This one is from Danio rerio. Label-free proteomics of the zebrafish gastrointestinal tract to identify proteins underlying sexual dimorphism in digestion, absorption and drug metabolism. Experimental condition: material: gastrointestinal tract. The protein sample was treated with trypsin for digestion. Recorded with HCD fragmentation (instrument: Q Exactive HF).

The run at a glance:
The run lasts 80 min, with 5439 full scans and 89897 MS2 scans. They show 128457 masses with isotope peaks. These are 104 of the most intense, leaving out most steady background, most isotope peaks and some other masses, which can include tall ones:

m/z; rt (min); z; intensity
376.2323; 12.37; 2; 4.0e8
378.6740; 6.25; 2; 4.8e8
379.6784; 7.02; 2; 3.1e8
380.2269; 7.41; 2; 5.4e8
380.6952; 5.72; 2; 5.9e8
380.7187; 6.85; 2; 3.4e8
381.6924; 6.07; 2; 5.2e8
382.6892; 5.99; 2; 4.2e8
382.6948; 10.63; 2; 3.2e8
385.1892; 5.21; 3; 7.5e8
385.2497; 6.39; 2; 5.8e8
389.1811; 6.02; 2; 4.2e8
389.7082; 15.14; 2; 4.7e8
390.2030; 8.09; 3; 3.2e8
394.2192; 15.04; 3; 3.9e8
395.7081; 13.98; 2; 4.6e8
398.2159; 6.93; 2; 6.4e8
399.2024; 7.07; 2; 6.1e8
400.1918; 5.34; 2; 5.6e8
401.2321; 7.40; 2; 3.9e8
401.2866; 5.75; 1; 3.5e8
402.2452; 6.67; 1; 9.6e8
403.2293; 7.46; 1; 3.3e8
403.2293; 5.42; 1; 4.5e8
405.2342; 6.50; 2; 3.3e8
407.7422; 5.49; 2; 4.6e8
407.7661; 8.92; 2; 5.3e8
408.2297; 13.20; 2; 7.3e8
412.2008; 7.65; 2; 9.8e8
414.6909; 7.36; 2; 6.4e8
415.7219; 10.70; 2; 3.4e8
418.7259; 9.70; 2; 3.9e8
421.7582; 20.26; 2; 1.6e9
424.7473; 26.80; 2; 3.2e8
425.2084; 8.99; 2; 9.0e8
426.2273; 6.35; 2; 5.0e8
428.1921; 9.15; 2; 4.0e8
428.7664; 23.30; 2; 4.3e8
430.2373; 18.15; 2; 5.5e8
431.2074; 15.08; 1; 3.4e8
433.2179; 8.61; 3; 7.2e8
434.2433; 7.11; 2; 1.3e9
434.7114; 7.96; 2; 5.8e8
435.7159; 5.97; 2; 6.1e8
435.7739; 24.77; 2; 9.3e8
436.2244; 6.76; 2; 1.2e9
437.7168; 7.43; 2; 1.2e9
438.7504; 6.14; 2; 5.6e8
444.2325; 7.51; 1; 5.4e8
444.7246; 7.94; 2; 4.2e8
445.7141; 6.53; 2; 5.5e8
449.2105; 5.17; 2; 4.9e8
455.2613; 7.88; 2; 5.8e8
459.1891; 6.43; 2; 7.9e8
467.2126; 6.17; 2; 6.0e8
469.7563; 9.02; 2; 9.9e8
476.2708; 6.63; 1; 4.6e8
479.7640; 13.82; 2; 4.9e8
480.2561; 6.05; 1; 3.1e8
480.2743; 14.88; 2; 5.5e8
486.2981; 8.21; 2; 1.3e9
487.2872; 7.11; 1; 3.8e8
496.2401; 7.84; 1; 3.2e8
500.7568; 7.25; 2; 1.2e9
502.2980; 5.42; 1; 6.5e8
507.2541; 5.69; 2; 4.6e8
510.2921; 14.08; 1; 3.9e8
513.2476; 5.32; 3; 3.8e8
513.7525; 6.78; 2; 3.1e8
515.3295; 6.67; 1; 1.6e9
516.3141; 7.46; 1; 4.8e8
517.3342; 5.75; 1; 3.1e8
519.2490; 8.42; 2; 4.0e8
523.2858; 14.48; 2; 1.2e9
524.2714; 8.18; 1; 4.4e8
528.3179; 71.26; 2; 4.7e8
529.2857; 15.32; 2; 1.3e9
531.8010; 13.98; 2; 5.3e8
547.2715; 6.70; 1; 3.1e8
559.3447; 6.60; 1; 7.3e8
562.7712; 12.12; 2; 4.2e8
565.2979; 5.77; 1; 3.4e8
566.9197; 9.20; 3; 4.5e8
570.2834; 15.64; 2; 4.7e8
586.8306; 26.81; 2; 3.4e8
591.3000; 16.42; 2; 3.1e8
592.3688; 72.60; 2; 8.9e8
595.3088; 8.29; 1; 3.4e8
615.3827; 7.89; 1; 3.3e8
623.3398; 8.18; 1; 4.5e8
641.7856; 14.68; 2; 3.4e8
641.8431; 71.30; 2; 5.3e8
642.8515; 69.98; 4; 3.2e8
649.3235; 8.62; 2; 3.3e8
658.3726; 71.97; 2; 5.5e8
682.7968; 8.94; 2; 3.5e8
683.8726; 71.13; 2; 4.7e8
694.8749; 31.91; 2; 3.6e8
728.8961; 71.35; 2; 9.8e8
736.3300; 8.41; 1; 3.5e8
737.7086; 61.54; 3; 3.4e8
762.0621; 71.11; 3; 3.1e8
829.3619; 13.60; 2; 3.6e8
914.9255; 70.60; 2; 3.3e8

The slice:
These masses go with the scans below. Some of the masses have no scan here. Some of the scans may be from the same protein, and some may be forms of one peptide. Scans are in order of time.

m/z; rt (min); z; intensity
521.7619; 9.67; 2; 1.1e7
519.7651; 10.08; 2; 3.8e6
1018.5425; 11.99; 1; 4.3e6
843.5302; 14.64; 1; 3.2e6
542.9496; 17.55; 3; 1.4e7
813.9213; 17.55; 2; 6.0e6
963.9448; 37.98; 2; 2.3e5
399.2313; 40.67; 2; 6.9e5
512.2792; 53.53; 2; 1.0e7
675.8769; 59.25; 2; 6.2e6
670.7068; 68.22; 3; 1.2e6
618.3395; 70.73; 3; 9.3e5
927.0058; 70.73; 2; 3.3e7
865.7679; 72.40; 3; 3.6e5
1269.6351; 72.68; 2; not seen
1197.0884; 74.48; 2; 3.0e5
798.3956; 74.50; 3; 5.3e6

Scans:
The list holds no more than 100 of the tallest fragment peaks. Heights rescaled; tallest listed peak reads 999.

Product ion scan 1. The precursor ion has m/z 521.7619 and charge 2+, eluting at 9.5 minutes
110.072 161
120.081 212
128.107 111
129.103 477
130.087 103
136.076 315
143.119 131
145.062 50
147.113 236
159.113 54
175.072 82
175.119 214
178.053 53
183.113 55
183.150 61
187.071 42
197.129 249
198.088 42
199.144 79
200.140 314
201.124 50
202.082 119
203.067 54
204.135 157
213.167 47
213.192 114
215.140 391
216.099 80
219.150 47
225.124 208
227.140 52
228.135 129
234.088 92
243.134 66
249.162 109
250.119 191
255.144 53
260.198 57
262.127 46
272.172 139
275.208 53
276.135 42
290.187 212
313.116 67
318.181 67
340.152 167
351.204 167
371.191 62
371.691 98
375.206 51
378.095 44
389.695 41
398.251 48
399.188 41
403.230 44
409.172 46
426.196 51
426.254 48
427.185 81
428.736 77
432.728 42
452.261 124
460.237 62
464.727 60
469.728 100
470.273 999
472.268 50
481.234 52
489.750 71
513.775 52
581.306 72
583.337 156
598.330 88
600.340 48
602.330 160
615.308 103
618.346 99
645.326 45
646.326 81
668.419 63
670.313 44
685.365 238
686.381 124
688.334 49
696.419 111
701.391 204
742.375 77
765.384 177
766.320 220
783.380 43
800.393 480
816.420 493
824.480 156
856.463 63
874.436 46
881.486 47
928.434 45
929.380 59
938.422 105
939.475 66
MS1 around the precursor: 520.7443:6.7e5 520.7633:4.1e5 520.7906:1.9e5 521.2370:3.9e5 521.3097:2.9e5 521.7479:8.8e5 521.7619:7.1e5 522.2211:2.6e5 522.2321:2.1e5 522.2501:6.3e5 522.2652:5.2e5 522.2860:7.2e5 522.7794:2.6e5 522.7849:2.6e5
Match: ELDSQPTPR (confident, 99%)
From: Methanethiol oxidase (selenbp1, Q6PHD9)
Fragment annotation:
- 175.119: y1
- 215.140: a2
- 225.124: b2-18
- 243.134: b2
- 255.144: y2-17
- 272.172: y2
- 340.152: b3-18
- 427.185: b4-18
- 452.261: y4-18
- 470.273: y4
- 581.306: y5-17
- 598.330: y5
- 685.365: y6
- 800.393: y7

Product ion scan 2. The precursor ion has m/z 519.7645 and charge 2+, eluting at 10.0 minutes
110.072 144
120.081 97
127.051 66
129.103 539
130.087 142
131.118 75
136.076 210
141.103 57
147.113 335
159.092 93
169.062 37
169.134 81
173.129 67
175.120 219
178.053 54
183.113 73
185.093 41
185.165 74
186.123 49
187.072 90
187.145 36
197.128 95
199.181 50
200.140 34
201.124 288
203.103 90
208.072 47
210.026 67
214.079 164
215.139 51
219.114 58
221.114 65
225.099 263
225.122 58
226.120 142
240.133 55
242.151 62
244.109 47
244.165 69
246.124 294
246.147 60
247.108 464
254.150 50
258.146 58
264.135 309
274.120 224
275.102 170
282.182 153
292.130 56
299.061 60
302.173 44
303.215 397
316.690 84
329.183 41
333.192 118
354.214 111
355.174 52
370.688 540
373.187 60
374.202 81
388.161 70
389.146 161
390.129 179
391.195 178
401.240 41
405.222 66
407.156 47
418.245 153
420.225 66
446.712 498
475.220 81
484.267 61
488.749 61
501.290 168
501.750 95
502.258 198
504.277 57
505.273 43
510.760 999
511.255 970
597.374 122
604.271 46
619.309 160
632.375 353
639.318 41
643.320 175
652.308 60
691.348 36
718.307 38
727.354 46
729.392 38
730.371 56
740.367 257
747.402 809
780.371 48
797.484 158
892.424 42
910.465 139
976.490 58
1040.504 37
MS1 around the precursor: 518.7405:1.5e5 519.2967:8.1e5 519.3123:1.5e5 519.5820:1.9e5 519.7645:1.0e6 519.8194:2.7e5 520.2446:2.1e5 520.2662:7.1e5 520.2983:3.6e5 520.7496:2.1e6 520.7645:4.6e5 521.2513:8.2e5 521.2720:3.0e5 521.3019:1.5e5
Match: QYDITDRK (confident, 99%)
From: Methanethiol oxidase (selenbp1, Q6PHD9)
Fragment annotation:
- 129.103: y1-18
- 130.087: y1-17
- 136.076: immonium Y
- 147.113: y1
- 187.145: internal-IT-28
- 197.128: internal-IT-18
- 215.139: internal-IT
- 264.135: a2
- 274.120: b2-18
- 275.102: b2-17
- 292.130: b2
- 303.215: y2
- 316.690: y5^2
- 355.174: internal-TDR-18
- 373.187: internal-TDR
- 374.202: y6^2
- 389.146: b3-18
- 390.129: b3-17
- 407.156: b3
- 418.245: y3
- 446.712: b7^2
- 502.258: y4-17
- 510.760: p-18^2
- 511.255: p-17^2
- 632.375: y5
- 718.307: b6-18
- 729.392: y6-18
- 730.371: y6-17
- 747.402: y6
- 892.424: b7
- 910.465: y7

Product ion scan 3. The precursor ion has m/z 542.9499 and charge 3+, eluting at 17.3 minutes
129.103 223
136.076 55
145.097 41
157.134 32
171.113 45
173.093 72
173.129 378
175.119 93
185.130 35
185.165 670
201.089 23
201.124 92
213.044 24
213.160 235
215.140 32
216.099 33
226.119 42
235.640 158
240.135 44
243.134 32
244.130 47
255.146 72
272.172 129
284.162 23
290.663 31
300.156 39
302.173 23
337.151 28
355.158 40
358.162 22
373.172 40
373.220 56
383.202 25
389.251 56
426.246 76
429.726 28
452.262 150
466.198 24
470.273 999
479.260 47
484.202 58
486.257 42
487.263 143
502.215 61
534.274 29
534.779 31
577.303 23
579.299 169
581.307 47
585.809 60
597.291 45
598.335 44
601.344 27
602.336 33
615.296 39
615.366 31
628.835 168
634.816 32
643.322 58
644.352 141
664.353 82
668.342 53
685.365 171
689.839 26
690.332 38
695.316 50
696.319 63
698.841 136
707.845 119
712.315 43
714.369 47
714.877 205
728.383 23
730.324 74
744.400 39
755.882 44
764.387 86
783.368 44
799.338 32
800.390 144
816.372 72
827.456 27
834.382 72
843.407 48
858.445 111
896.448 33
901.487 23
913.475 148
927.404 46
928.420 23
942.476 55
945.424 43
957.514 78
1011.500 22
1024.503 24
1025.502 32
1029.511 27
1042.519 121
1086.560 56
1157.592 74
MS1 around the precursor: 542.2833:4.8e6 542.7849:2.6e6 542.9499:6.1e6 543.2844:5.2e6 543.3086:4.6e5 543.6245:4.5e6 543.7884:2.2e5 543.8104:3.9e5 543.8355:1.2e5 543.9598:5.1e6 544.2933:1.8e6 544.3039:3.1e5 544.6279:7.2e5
Compared with scan 1, this peptide measures about 584.32 Da heavier. The peaks in common include scan 1's y1, y2, y4, y5, y6 and y7. Moved by the same mass: that scan's b2 to 827.456 (b7 here).
Match: VLEDKELDSQPTPR (confident, 99%)
From: Methanethiol oxidase (selenbp1, Q6PHD9)
Fragment annotation:
- 175.119: y1
- 185.165: a2
- 213.160: b2
- 215.140: internal-LE-28
- 216.099: internal-SQ
- 226.119: internal-QP
- 235.640: y4^2
- 243.134: internal-LE
- 244.130: internal-DK
- 255.146: y2-17
- 272.172: y2
- 284.162: b5-18^2
- 290.663: y5-18^2
- 358.162: internal-LED
- 373.172: internal-EDK
- 373.220: y3
- 452.262: y4-18
- 470.273: y4
- 486.257: internal-LEDK
- 502.215: internal-EDKE
- 581.307: y5-17
- 585.809: y10^2
- 598.335: y5
- 634.816: y11-17^2
- 643.322: y11^2
- 668.342: y6-17
- 685.365: y6
- 698.841: y12-18^2
- 707.845: y12^2
- 714.369: b6
- 764.387: y13^2
- 783.368: y7-17
- 800.390: y7
- 827.456: b7
- 896.448: y8-17
- 913.475: y8
- 942.476: b8
- 1011.500: b9-18
- 1024.503: y9-18
- 1029.511: b9
- 1042.519: y9
Likely interfering peptide: SITAVAEVNEKPNTR [z=3] - b2 201.124, b3 302.173, y4 487.263, y6 744.400, y7 858.445, y8 957.514, y9 1086.560, y10 1157.592

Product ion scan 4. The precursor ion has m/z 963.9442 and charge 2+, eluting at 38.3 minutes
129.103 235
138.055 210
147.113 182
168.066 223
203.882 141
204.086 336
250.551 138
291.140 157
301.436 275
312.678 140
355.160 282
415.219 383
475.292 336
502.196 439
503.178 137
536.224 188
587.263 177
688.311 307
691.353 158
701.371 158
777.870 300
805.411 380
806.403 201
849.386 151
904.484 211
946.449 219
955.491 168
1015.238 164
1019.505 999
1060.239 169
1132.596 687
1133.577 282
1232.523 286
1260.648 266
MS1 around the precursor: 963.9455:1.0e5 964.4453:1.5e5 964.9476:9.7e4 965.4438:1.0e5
Match: EGSVM[+15.9949]M[+15.9949]QIDVNTDTGGLK (confident, 99%)
From: Methanethiol oxidase (selenbp1, Q6PHD9)
Fragment annotation:
- 129.103: y1-18
- 147.113: y1
- 355.160: b4-18
- 475.292: y5
- 502.196: b5-18
- 536.224: internal-M[+15.9949]M[+15.9949]QI
- 691.353: y7
- 777.870: y14^2
- 805.411: y8
- 904.484: y9
- 1019.505: y10
- 1132.596: y11
- 1260.648: y12

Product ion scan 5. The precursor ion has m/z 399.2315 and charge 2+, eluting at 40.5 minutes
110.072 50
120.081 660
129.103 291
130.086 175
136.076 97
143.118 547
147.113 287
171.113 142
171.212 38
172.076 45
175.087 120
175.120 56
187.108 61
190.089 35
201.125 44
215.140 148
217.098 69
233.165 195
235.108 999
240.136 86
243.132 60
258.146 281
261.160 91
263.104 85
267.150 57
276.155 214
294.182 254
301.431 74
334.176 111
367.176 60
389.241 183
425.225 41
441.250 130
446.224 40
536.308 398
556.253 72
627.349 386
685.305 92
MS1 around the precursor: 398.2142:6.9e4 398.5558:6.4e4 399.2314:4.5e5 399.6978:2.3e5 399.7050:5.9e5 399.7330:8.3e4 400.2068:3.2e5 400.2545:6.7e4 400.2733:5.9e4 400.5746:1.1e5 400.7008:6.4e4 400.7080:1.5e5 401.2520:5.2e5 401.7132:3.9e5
Match: AVSVFFK (likely, 75%)
From: Monocarboxylate transporter 4 isoform X1 (slc16a3b, A0AC58GUW3), if the peptide is right
Fragment annotation:
- 120.081: immonium F
- 129.103: y1-18
- 130.086: y1-17
- 143.118: a2
- 147.113: y1
- 171.113: b2
- 187.108: internal-VS
- 240.136: b3-18
- 258.146: b3
- 294.182: y2
- 334.176: internal-SVF
- 441.250: y3
- 627.349: y5

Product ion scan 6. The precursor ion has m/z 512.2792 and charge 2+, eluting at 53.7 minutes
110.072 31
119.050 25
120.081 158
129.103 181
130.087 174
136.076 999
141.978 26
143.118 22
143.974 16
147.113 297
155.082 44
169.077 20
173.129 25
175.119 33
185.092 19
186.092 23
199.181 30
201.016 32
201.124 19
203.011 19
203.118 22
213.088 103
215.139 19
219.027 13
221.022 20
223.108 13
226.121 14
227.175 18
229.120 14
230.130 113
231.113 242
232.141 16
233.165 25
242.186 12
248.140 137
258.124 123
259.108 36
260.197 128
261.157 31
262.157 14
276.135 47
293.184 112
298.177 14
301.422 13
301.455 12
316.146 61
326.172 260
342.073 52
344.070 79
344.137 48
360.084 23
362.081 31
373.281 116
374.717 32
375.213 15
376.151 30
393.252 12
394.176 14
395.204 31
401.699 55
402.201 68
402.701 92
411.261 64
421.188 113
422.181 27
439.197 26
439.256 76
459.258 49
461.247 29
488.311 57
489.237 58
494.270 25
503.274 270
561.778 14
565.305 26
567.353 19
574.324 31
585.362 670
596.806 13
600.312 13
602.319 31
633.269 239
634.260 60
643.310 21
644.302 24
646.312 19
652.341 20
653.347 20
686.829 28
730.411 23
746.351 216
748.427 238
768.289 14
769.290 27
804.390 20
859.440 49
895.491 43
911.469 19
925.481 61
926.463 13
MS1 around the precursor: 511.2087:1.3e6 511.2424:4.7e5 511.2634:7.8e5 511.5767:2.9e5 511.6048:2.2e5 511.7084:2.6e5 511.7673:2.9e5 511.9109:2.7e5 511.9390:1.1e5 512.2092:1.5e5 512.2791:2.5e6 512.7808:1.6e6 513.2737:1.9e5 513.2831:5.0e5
Match: QFYPDLIK (confident, 99%)
From: Methanethiol oxidase (selenbp1, Q6PHD9)
Fragment annotation:
- 120.081: immonium F
- 129.103: y1-18
- 130.087: y1-17
- 136.076: immonium Y
- 147.113: y1
- 185.092: internal-PD-28
- 199.181: internal-LI-28
- 201.124: internal-DL-28
- 213.088: internal-PD
- 227.175: internal-LI
- 229.120: internal-DL
- 242.186: y2-18
- 248.140: a2
- 258.124: b2-18
- 259.108: b2-17
- 260.197: y2
- 276.135: b2
- 293.184: y5^2
- 326.172: internal-PDL
- 373.281: y3
- 374.717: y6^2
- 376.151: internal-YPD
- 421.188: b3-18
- 439.197: b3
- 439.256: internal-PDLI
- 488.311: y4
- 489.237: internal-YPDL
- 503.274: p-18^2
- 567.353: y5-18
- 585.362: y5
- 633.269: b5-18
- 730.411: y6-18
- 746.351: b6-18
- 748.427: y6
- 859.440: b7-18
- 895.491: y7

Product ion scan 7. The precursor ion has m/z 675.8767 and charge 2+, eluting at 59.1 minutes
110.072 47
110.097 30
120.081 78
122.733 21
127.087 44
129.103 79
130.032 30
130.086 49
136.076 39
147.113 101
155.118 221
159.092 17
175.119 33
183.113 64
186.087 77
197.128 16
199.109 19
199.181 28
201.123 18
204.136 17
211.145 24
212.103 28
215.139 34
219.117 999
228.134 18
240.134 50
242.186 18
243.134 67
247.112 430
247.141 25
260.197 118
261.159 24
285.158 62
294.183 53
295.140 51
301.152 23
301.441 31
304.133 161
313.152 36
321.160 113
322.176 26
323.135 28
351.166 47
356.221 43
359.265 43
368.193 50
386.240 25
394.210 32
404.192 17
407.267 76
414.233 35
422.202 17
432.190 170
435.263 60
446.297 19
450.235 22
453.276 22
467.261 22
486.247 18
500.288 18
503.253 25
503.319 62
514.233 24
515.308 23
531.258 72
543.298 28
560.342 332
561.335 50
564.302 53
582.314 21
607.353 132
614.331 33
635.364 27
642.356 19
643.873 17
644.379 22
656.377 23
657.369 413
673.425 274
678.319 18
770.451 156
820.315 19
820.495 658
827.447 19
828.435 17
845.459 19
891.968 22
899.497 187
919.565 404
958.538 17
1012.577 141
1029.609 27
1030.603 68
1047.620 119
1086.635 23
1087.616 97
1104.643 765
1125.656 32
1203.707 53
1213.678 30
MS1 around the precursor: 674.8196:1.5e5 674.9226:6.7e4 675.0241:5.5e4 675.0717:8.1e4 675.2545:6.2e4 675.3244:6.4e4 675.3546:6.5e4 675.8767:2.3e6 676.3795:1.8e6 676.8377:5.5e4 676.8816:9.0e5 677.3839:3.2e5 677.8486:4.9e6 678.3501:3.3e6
Match: M[+15.9949]VGQVFLGGSVLK (confident, 99%)
From: Methanethiol oxidase (selenbp1, Q6PHD9)
Fragment annotation:
- 120.081: immonium F
- 129.103: y1-18
- 130.086: y1-17
- 147.113: y1
- 183.113: b2-64
- 186.087: internal-GQ
- 219.117: a2
- 228.134: internal-QV
- 240.134: b3-64
- 242.186: y2-18
- 247.112: b2
- 260.197: y2
- 261.159: internal-FL
- 285.158: internal-VGQ
- 301.152: internal-GGSV
- 304.133: b3
- 359.265: y3
- 368.193: b4-64
- 432.190: b4
- 446.297: y4
- 467.261: b5-64
- 503.319: y5
- 514.233: b5-17
- 515.308: y10-18^2
- 531.258: b5
- 560.342: y6
- 614.331: b6-64
- 643.873: p-64^2
- 644.379: p-64^2 M+1
- 673.425: y7
- 820.495: y8
- 919.565: y9
- 1029.609: y10-18
- 1030.603: y10-17
- 1047.620: y10
- 1086.635: y11-18
- 1087.616: y11-17
- 1104.643: y11
- 1203.707: y12

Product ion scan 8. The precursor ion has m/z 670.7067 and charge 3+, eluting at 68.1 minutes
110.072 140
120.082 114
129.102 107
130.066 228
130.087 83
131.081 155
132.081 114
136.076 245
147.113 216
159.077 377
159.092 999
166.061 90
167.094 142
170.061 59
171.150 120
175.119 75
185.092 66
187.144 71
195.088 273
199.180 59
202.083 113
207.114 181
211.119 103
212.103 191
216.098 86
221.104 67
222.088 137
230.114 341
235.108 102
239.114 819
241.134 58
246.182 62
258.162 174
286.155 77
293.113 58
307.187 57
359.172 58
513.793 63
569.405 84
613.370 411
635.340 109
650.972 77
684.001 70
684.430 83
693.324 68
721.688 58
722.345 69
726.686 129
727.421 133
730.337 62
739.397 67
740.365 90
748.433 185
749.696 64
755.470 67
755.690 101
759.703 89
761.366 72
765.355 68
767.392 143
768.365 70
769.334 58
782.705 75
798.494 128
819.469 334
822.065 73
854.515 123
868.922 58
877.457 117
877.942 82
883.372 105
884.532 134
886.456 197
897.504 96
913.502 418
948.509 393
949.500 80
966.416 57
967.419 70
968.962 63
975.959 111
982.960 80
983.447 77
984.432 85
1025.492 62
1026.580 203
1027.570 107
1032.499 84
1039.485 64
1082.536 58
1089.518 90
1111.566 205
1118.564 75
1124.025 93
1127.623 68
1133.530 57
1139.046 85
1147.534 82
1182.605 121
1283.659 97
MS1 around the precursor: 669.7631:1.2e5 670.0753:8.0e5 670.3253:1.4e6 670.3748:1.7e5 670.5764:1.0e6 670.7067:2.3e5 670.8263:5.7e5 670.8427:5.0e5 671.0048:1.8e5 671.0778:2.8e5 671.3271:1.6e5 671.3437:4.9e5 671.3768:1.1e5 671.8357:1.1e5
Match: RIQTLDLGEEGAIPLEVR with an M+1 precursor (possible, 50%)
From: Methanethiol oxidase (selenbp1, Q6PHD9), if the peptide is right
Fragment annotation:
- 175.119: y1
- 307.187: y5^2
- 513.793: b9^2
- 613.370: y5
- 727.421: b6
- 854.515: y8
- 897.504: b8
- 1283.659: b12

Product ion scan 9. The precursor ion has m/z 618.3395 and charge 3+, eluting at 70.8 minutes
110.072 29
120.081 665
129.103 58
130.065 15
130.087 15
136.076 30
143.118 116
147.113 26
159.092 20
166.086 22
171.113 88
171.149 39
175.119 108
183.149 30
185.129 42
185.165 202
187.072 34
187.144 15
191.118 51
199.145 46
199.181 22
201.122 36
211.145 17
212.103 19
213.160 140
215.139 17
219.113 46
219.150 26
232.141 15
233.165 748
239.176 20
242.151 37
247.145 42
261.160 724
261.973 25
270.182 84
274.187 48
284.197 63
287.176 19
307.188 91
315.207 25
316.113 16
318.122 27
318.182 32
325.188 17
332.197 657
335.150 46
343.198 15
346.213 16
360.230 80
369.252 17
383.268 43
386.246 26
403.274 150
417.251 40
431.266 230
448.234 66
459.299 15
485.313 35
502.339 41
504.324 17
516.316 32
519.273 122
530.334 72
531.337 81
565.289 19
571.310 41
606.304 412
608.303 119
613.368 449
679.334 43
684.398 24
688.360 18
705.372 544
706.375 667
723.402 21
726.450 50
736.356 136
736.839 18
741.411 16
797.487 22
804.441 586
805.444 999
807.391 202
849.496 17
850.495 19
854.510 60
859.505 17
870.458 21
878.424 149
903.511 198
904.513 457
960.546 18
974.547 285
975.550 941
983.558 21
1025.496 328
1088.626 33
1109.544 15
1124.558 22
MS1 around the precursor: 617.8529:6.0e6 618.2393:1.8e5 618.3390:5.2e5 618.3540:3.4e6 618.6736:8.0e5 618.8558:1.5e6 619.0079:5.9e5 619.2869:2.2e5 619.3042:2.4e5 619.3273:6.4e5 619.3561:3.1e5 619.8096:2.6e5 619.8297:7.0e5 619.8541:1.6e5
Match: IQTLDLGEEGAIPLEVR (probable, 90%)
From: Methanethiol oxidase (selenbp1, Q6PHD9)
Fragment annotation:
- 175.119: y1
- 242.151: b2
- 274.187: y2
- 307.188: y5^2
- 315.207: a3
- 325.188: b3-18
- 343.198: b3
- 516.316: y4
- 571.310: b5
- 613.368: y5
- 684.398: b6
- 723.402: b7-18
- 726.450: y6
- 741.411: b7
- 797.487: y7
- 854.510: y8
- 870.458: b8
- 983.558: y9
- 1109.544: b11-18
Likely interfering peptide: FLAVVVSALC[+57.0215]R [z=2] - b2 261.160, b3 332.197, y2 335.150, b4 431.266, y3 448.234, y4 519.273, b5 530.334, y5 606.304, y6 705.372, y7 804.441, y8 903.511, y9 974.547

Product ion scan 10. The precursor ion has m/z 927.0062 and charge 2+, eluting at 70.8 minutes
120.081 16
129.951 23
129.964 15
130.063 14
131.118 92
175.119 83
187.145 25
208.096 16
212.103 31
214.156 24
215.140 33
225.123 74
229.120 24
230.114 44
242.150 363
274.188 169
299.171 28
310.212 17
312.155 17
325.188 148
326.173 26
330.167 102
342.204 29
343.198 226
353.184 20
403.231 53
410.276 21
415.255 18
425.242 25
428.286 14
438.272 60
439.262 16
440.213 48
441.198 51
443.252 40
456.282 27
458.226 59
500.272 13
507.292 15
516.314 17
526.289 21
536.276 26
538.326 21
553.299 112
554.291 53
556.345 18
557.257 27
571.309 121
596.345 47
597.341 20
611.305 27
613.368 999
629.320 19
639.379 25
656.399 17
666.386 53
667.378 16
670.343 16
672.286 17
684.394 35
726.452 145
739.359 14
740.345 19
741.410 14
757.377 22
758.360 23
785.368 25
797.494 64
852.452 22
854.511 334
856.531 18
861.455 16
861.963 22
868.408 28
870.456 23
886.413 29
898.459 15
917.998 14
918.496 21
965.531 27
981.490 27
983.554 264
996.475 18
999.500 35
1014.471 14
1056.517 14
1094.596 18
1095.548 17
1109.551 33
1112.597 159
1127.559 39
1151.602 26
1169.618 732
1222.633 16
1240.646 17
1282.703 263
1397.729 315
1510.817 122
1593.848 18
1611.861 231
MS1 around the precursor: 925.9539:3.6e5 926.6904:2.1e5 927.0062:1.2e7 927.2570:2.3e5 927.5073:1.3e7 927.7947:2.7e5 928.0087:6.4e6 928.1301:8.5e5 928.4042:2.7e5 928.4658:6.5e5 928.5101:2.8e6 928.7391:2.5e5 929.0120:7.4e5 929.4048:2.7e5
The same neutral mass as scan 9, in a different charge state and at about the same time. The peaks in common include scan 9's y1, y2, y4, y5, y6, y7, y8 and y9.
Match: IQTLDLGEEGAIPLEVR (confident, 99%)
From: Methanethiol oxidase (selenbp1, Q6PHD9)
Fragment annotation:
- 175.119: y1
- 187.145: internal-TL-28
- 212.103: internal-QT-18
- 214.156: a2
- 215.140: internal-TL
- 225.123: b2-17
- 229.120: internal-LD
- 230.114: internal-QT
- 242.150: b2
- 274.188: y2
- 312.155: internal-TLD-18
- 325.188: b3-18
- 326.173: b3-17
- 330.167: internal-TLD
- 342.204: internal-LDL
- 343.198: b3
- 403.231: y3
- 428.286: a4
- 438.272: b4-18
- 443.252: internal-TLDL
- 456.282: b4
- 458.226: internal-QTLD
- 516.314: y4
- 553.299: b5-18
- 571.309: b5
- 596.345: y5-17
- 613.368: y5
- 656.399: a6
- 666.386: b6-18
- 684.394: b6
- 726.452: y6
- 741.410: b7
- 797.494: y7
- 852.452: b8-18
- 854.511: y8
- 861.455: y16-18^2
- 861.963: y16-18^2 M+1
- 870.456: b8
- 917.998: p-18^2
- 918.496: p-17^2
- 981.490: b9-18
- 983.554: y9
- 999.500: b9
- 1056.517: b10
- 1109.551: b11-18
- 1112.597: y10
- 1127.559: b11
- 1151.602: y11-18
- 1169.618: y11
- 1222.633: b12-18
- 1240.646: b12
- 1282.703: y12
- 1397.729: y13
- 1510.817: y14
- 1593.848: y15-18
- 1611.861: y15

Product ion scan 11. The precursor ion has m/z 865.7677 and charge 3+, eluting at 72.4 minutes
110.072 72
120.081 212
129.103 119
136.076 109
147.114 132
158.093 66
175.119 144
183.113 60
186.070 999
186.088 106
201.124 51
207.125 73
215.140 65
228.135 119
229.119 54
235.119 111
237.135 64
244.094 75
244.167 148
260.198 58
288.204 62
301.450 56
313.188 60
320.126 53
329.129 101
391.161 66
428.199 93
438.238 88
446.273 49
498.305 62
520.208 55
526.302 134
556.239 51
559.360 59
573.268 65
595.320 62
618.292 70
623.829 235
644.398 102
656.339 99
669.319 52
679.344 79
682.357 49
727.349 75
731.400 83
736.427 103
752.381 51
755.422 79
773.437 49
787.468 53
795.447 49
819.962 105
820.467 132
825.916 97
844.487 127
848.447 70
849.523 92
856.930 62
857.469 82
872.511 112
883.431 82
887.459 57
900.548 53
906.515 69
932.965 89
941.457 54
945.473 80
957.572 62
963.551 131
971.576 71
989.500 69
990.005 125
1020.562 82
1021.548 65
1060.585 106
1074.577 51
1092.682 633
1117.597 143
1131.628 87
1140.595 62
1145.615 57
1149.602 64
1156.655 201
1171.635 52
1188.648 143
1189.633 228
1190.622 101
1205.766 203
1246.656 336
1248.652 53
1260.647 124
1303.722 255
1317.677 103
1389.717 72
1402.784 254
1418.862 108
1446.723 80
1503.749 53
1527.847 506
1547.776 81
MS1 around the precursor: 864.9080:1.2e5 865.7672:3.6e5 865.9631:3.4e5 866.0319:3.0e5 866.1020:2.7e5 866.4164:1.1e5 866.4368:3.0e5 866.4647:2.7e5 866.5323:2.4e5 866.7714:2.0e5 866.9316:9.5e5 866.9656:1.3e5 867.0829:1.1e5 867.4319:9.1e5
Match: LNENFLVDFGAEPEGPALAH[+57.0215]ELR (possible, 50%) / LNENFLVDFGAEPEGPALAHE[+57.0215]LR (unlikely, 20%)
From: Methanethiol oxidase (selenbp1, Q6PHD9), if the peptide is right
Fragment annotation under the best match:
- 110.072: immonium H
- 120.081: immonium F
- 158.093: y1-17
- 175.119: y1
- 228.135: b2
- 288.204: y2
- 320.126: internal-DFG
- 391.161: internal-ENF
- 618.292: b5
- 623.829: y11^2
- 679.344: y12-18^2
- 682.357: y5
- 752.381: y14^2
- 795.447: y6
- 825.916: y15^2
- 883.431: y16^2
- 932.965: y17^2
- 945.473: b8
- 963.551: y8
- 989.500: y18^2
- 990.005: y18^2 M+1
- 1020.562: y9
- 1149.602: y10
- 1246.656: y11
- 1446.723: y13
- 1503.749: y14

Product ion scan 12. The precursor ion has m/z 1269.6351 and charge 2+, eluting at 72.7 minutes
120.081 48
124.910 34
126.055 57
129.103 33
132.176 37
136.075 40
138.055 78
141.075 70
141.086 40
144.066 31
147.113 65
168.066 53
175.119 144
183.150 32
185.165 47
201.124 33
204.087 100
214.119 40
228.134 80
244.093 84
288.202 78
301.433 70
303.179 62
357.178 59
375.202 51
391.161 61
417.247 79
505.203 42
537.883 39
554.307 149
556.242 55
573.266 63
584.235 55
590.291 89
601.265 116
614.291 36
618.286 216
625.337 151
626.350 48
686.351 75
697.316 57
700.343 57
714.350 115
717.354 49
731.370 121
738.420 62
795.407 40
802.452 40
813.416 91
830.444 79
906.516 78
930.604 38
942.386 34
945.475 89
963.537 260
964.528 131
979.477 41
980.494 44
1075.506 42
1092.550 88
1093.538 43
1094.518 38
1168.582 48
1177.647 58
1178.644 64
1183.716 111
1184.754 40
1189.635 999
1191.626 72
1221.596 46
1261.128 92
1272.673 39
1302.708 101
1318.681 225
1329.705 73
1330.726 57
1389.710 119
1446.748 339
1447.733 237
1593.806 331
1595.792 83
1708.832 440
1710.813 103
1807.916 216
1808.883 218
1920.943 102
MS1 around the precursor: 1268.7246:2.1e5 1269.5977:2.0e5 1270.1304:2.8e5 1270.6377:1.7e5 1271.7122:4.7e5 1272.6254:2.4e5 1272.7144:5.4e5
Match: LNENFLVDFGAEPEGPALAHELR (confident, 99%)
From: Methanethiol oxidase (selenbp1, Q6PHD9)
Fragment annotation:
- 120.081: immonium F
- 175.119: y1
- 228.134: b2
- 244.093: internal-NE
- 288.202: y2
- 357.178: b3
- 375.202: internal-NFL
- 391.161: internal-ENF
- 417.247: y3
- 505.203: internal-NENF
- 554.307: y4
- 590.291: a5
- 601.265: b5-17
- 618.286: b5
- 625.337: y5
- 686.351: y13-18^2
- 714.350: b6-17
- 731.370: b6
- 738.420: y6
- 802.452: a7
- 813.416: b7-17
- 830.444: b7
- 906.516: y8
- 945.475: b8
- 963.537: y9
- 1075.506: b9-17
- 1092.550: b9
- 1189.635: y11
- 1261.128: p-17^2
- 1318.681: y12
- 1389.710: y13
- 1446.748: y14
- 1593.806: y15
- 1708.832: y16
- 1807.916: y17

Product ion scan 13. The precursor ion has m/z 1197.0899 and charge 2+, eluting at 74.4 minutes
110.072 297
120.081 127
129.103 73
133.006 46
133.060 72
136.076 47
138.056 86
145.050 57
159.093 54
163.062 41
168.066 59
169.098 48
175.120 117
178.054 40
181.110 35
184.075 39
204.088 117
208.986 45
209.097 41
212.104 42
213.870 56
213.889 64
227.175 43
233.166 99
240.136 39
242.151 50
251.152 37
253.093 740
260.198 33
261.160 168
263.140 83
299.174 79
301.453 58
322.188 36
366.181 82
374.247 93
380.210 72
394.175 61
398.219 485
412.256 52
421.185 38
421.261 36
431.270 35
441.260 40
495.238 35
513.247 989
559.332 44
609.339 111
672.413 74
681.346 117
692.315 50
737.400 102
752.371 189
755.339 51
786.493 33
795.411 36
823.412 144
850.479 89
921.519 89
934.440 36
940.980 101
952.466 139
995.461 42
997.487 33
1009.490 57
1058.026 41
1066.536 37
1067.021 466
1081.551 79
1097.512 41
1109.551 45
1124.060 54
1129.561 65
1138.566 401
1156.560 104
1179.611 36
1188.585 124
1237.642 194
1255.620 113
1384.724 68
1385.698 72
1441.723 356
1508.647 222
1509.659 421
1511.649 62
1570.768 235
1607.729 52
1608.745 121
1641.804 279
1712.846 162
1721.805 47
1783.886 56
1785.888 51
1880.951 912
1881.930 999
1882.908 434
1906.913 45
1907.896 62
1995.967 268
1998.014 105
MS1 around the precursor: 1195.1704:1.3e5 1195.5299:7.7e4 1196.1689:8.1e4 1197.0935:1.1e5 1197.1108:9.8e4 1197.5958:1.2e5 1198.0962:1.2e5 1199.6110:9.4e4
Match: FLHDPAAAEGFVGC[+57.0215]ALQSTVFR (confident, 99%)
From: Methanethiol oxidase (selenbp1, Q6PHD9)
Fragment annotation:
- 110.072: immonium H
- 120.081: immonium F
- 169.098: internal-PA
- 175.120: y1
- 233.166: a2
- 240.136: internal-PAA
- 242.151: internal-LQ
- 251.152: internal-LH
- 253.093: internal-HD
- 261.160: b2
- 322.188: y2
- 366.181: internal-LHD
- 380.210: b3-18
- 398.219: b3
- 421.185: internal-HDPA
- 421.261: y3
- 495.238: b4-18
- 513.247: b4
- 609.339: y5
- 681.346: b6
- 737.400: y6
- 752.371: b7
- 823.412: b8
- 850.479: y7
- 921.519: y8
- 934.440: b9-18
- 940.980: y18^2
- 952.466: b9
- 1009.490: b10
- 1058.026: y20-18^2
- 1067.021: y20^2
- 1081.551: y9
- 1138.566: y10
- 1156.560: b11
- 1188.585: p-17^2
- 1237.642: y11
- 1255.620: b12
- 1384.724: y12
- 1441.723: y13
- 1570.768: y14
- 1641.804: y15
- 1712.846: y16
- 1783.886: y17
- 1880.951: y18
- 1995.967: y19

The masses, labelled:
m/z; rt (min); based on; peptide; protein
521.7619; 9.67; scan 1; ELDSQPTPR; selenbp1
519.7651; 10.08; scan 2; QYDITDRK; selenbp1
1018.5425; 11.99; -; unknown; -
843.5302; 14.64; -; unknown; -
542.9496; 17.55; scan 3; VLEDKELDSQPTPR; selenbp1
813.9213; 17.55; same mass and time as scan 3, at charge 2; VLEDKELDSQPTPR; selenbp1
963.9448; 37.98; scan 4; EGSVM[+15.9949]M[+15.9949]QIDVNTDTGGLK; selenbp1
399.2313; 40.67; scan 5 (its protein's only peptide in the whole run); AVSVFFK (uncertain); slc16a3b, if the peptide is right (rests on one peptide)
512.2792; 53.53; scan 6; QFYPDLIK; selenbp1
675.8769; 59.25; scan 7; M[+15.9949]VGQVFLGGSVLK; selenbp1
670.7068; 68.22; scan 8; RIQTLDLGEEGAIPLEVR with an M+1 precursor (uncertain); selenbp1, if the peptide is right
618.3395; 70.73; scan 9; IQTLDLGEEGAIPLEVR; selenbp1
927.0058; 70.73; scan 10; IQTLDLGEEGAIPLEVR; selenbp1
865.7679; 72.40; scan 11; LNENFLVDFGAEPEGPALAH[+57.0215]ELR (uncertain); selenbp1, if the peptide is right
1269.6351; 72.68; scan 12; LNENFLVDFGAEPEGPALAHELR; selenbp1
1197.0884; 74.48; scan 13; FLHDPAAAEGFVGC[+57.0215]ALQSTVFR; selenbp1
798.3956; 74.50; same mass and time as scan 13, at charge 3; FLHDPAAAEGFVGC[+57.0215]ALQSTVFR; selenbp1

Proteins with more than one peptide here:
- Scans 1, 2, 3, 4, 6, 7, 9, 10, 12 and 13: 9 peptides of Methanethiol oxidase (selenbp1, Q6PHD9). These scans cover residues 239-277, 335-342, 346-358, 364-377 and 397-445 of its 457 residues. Scans 8 and 11 may belong here too.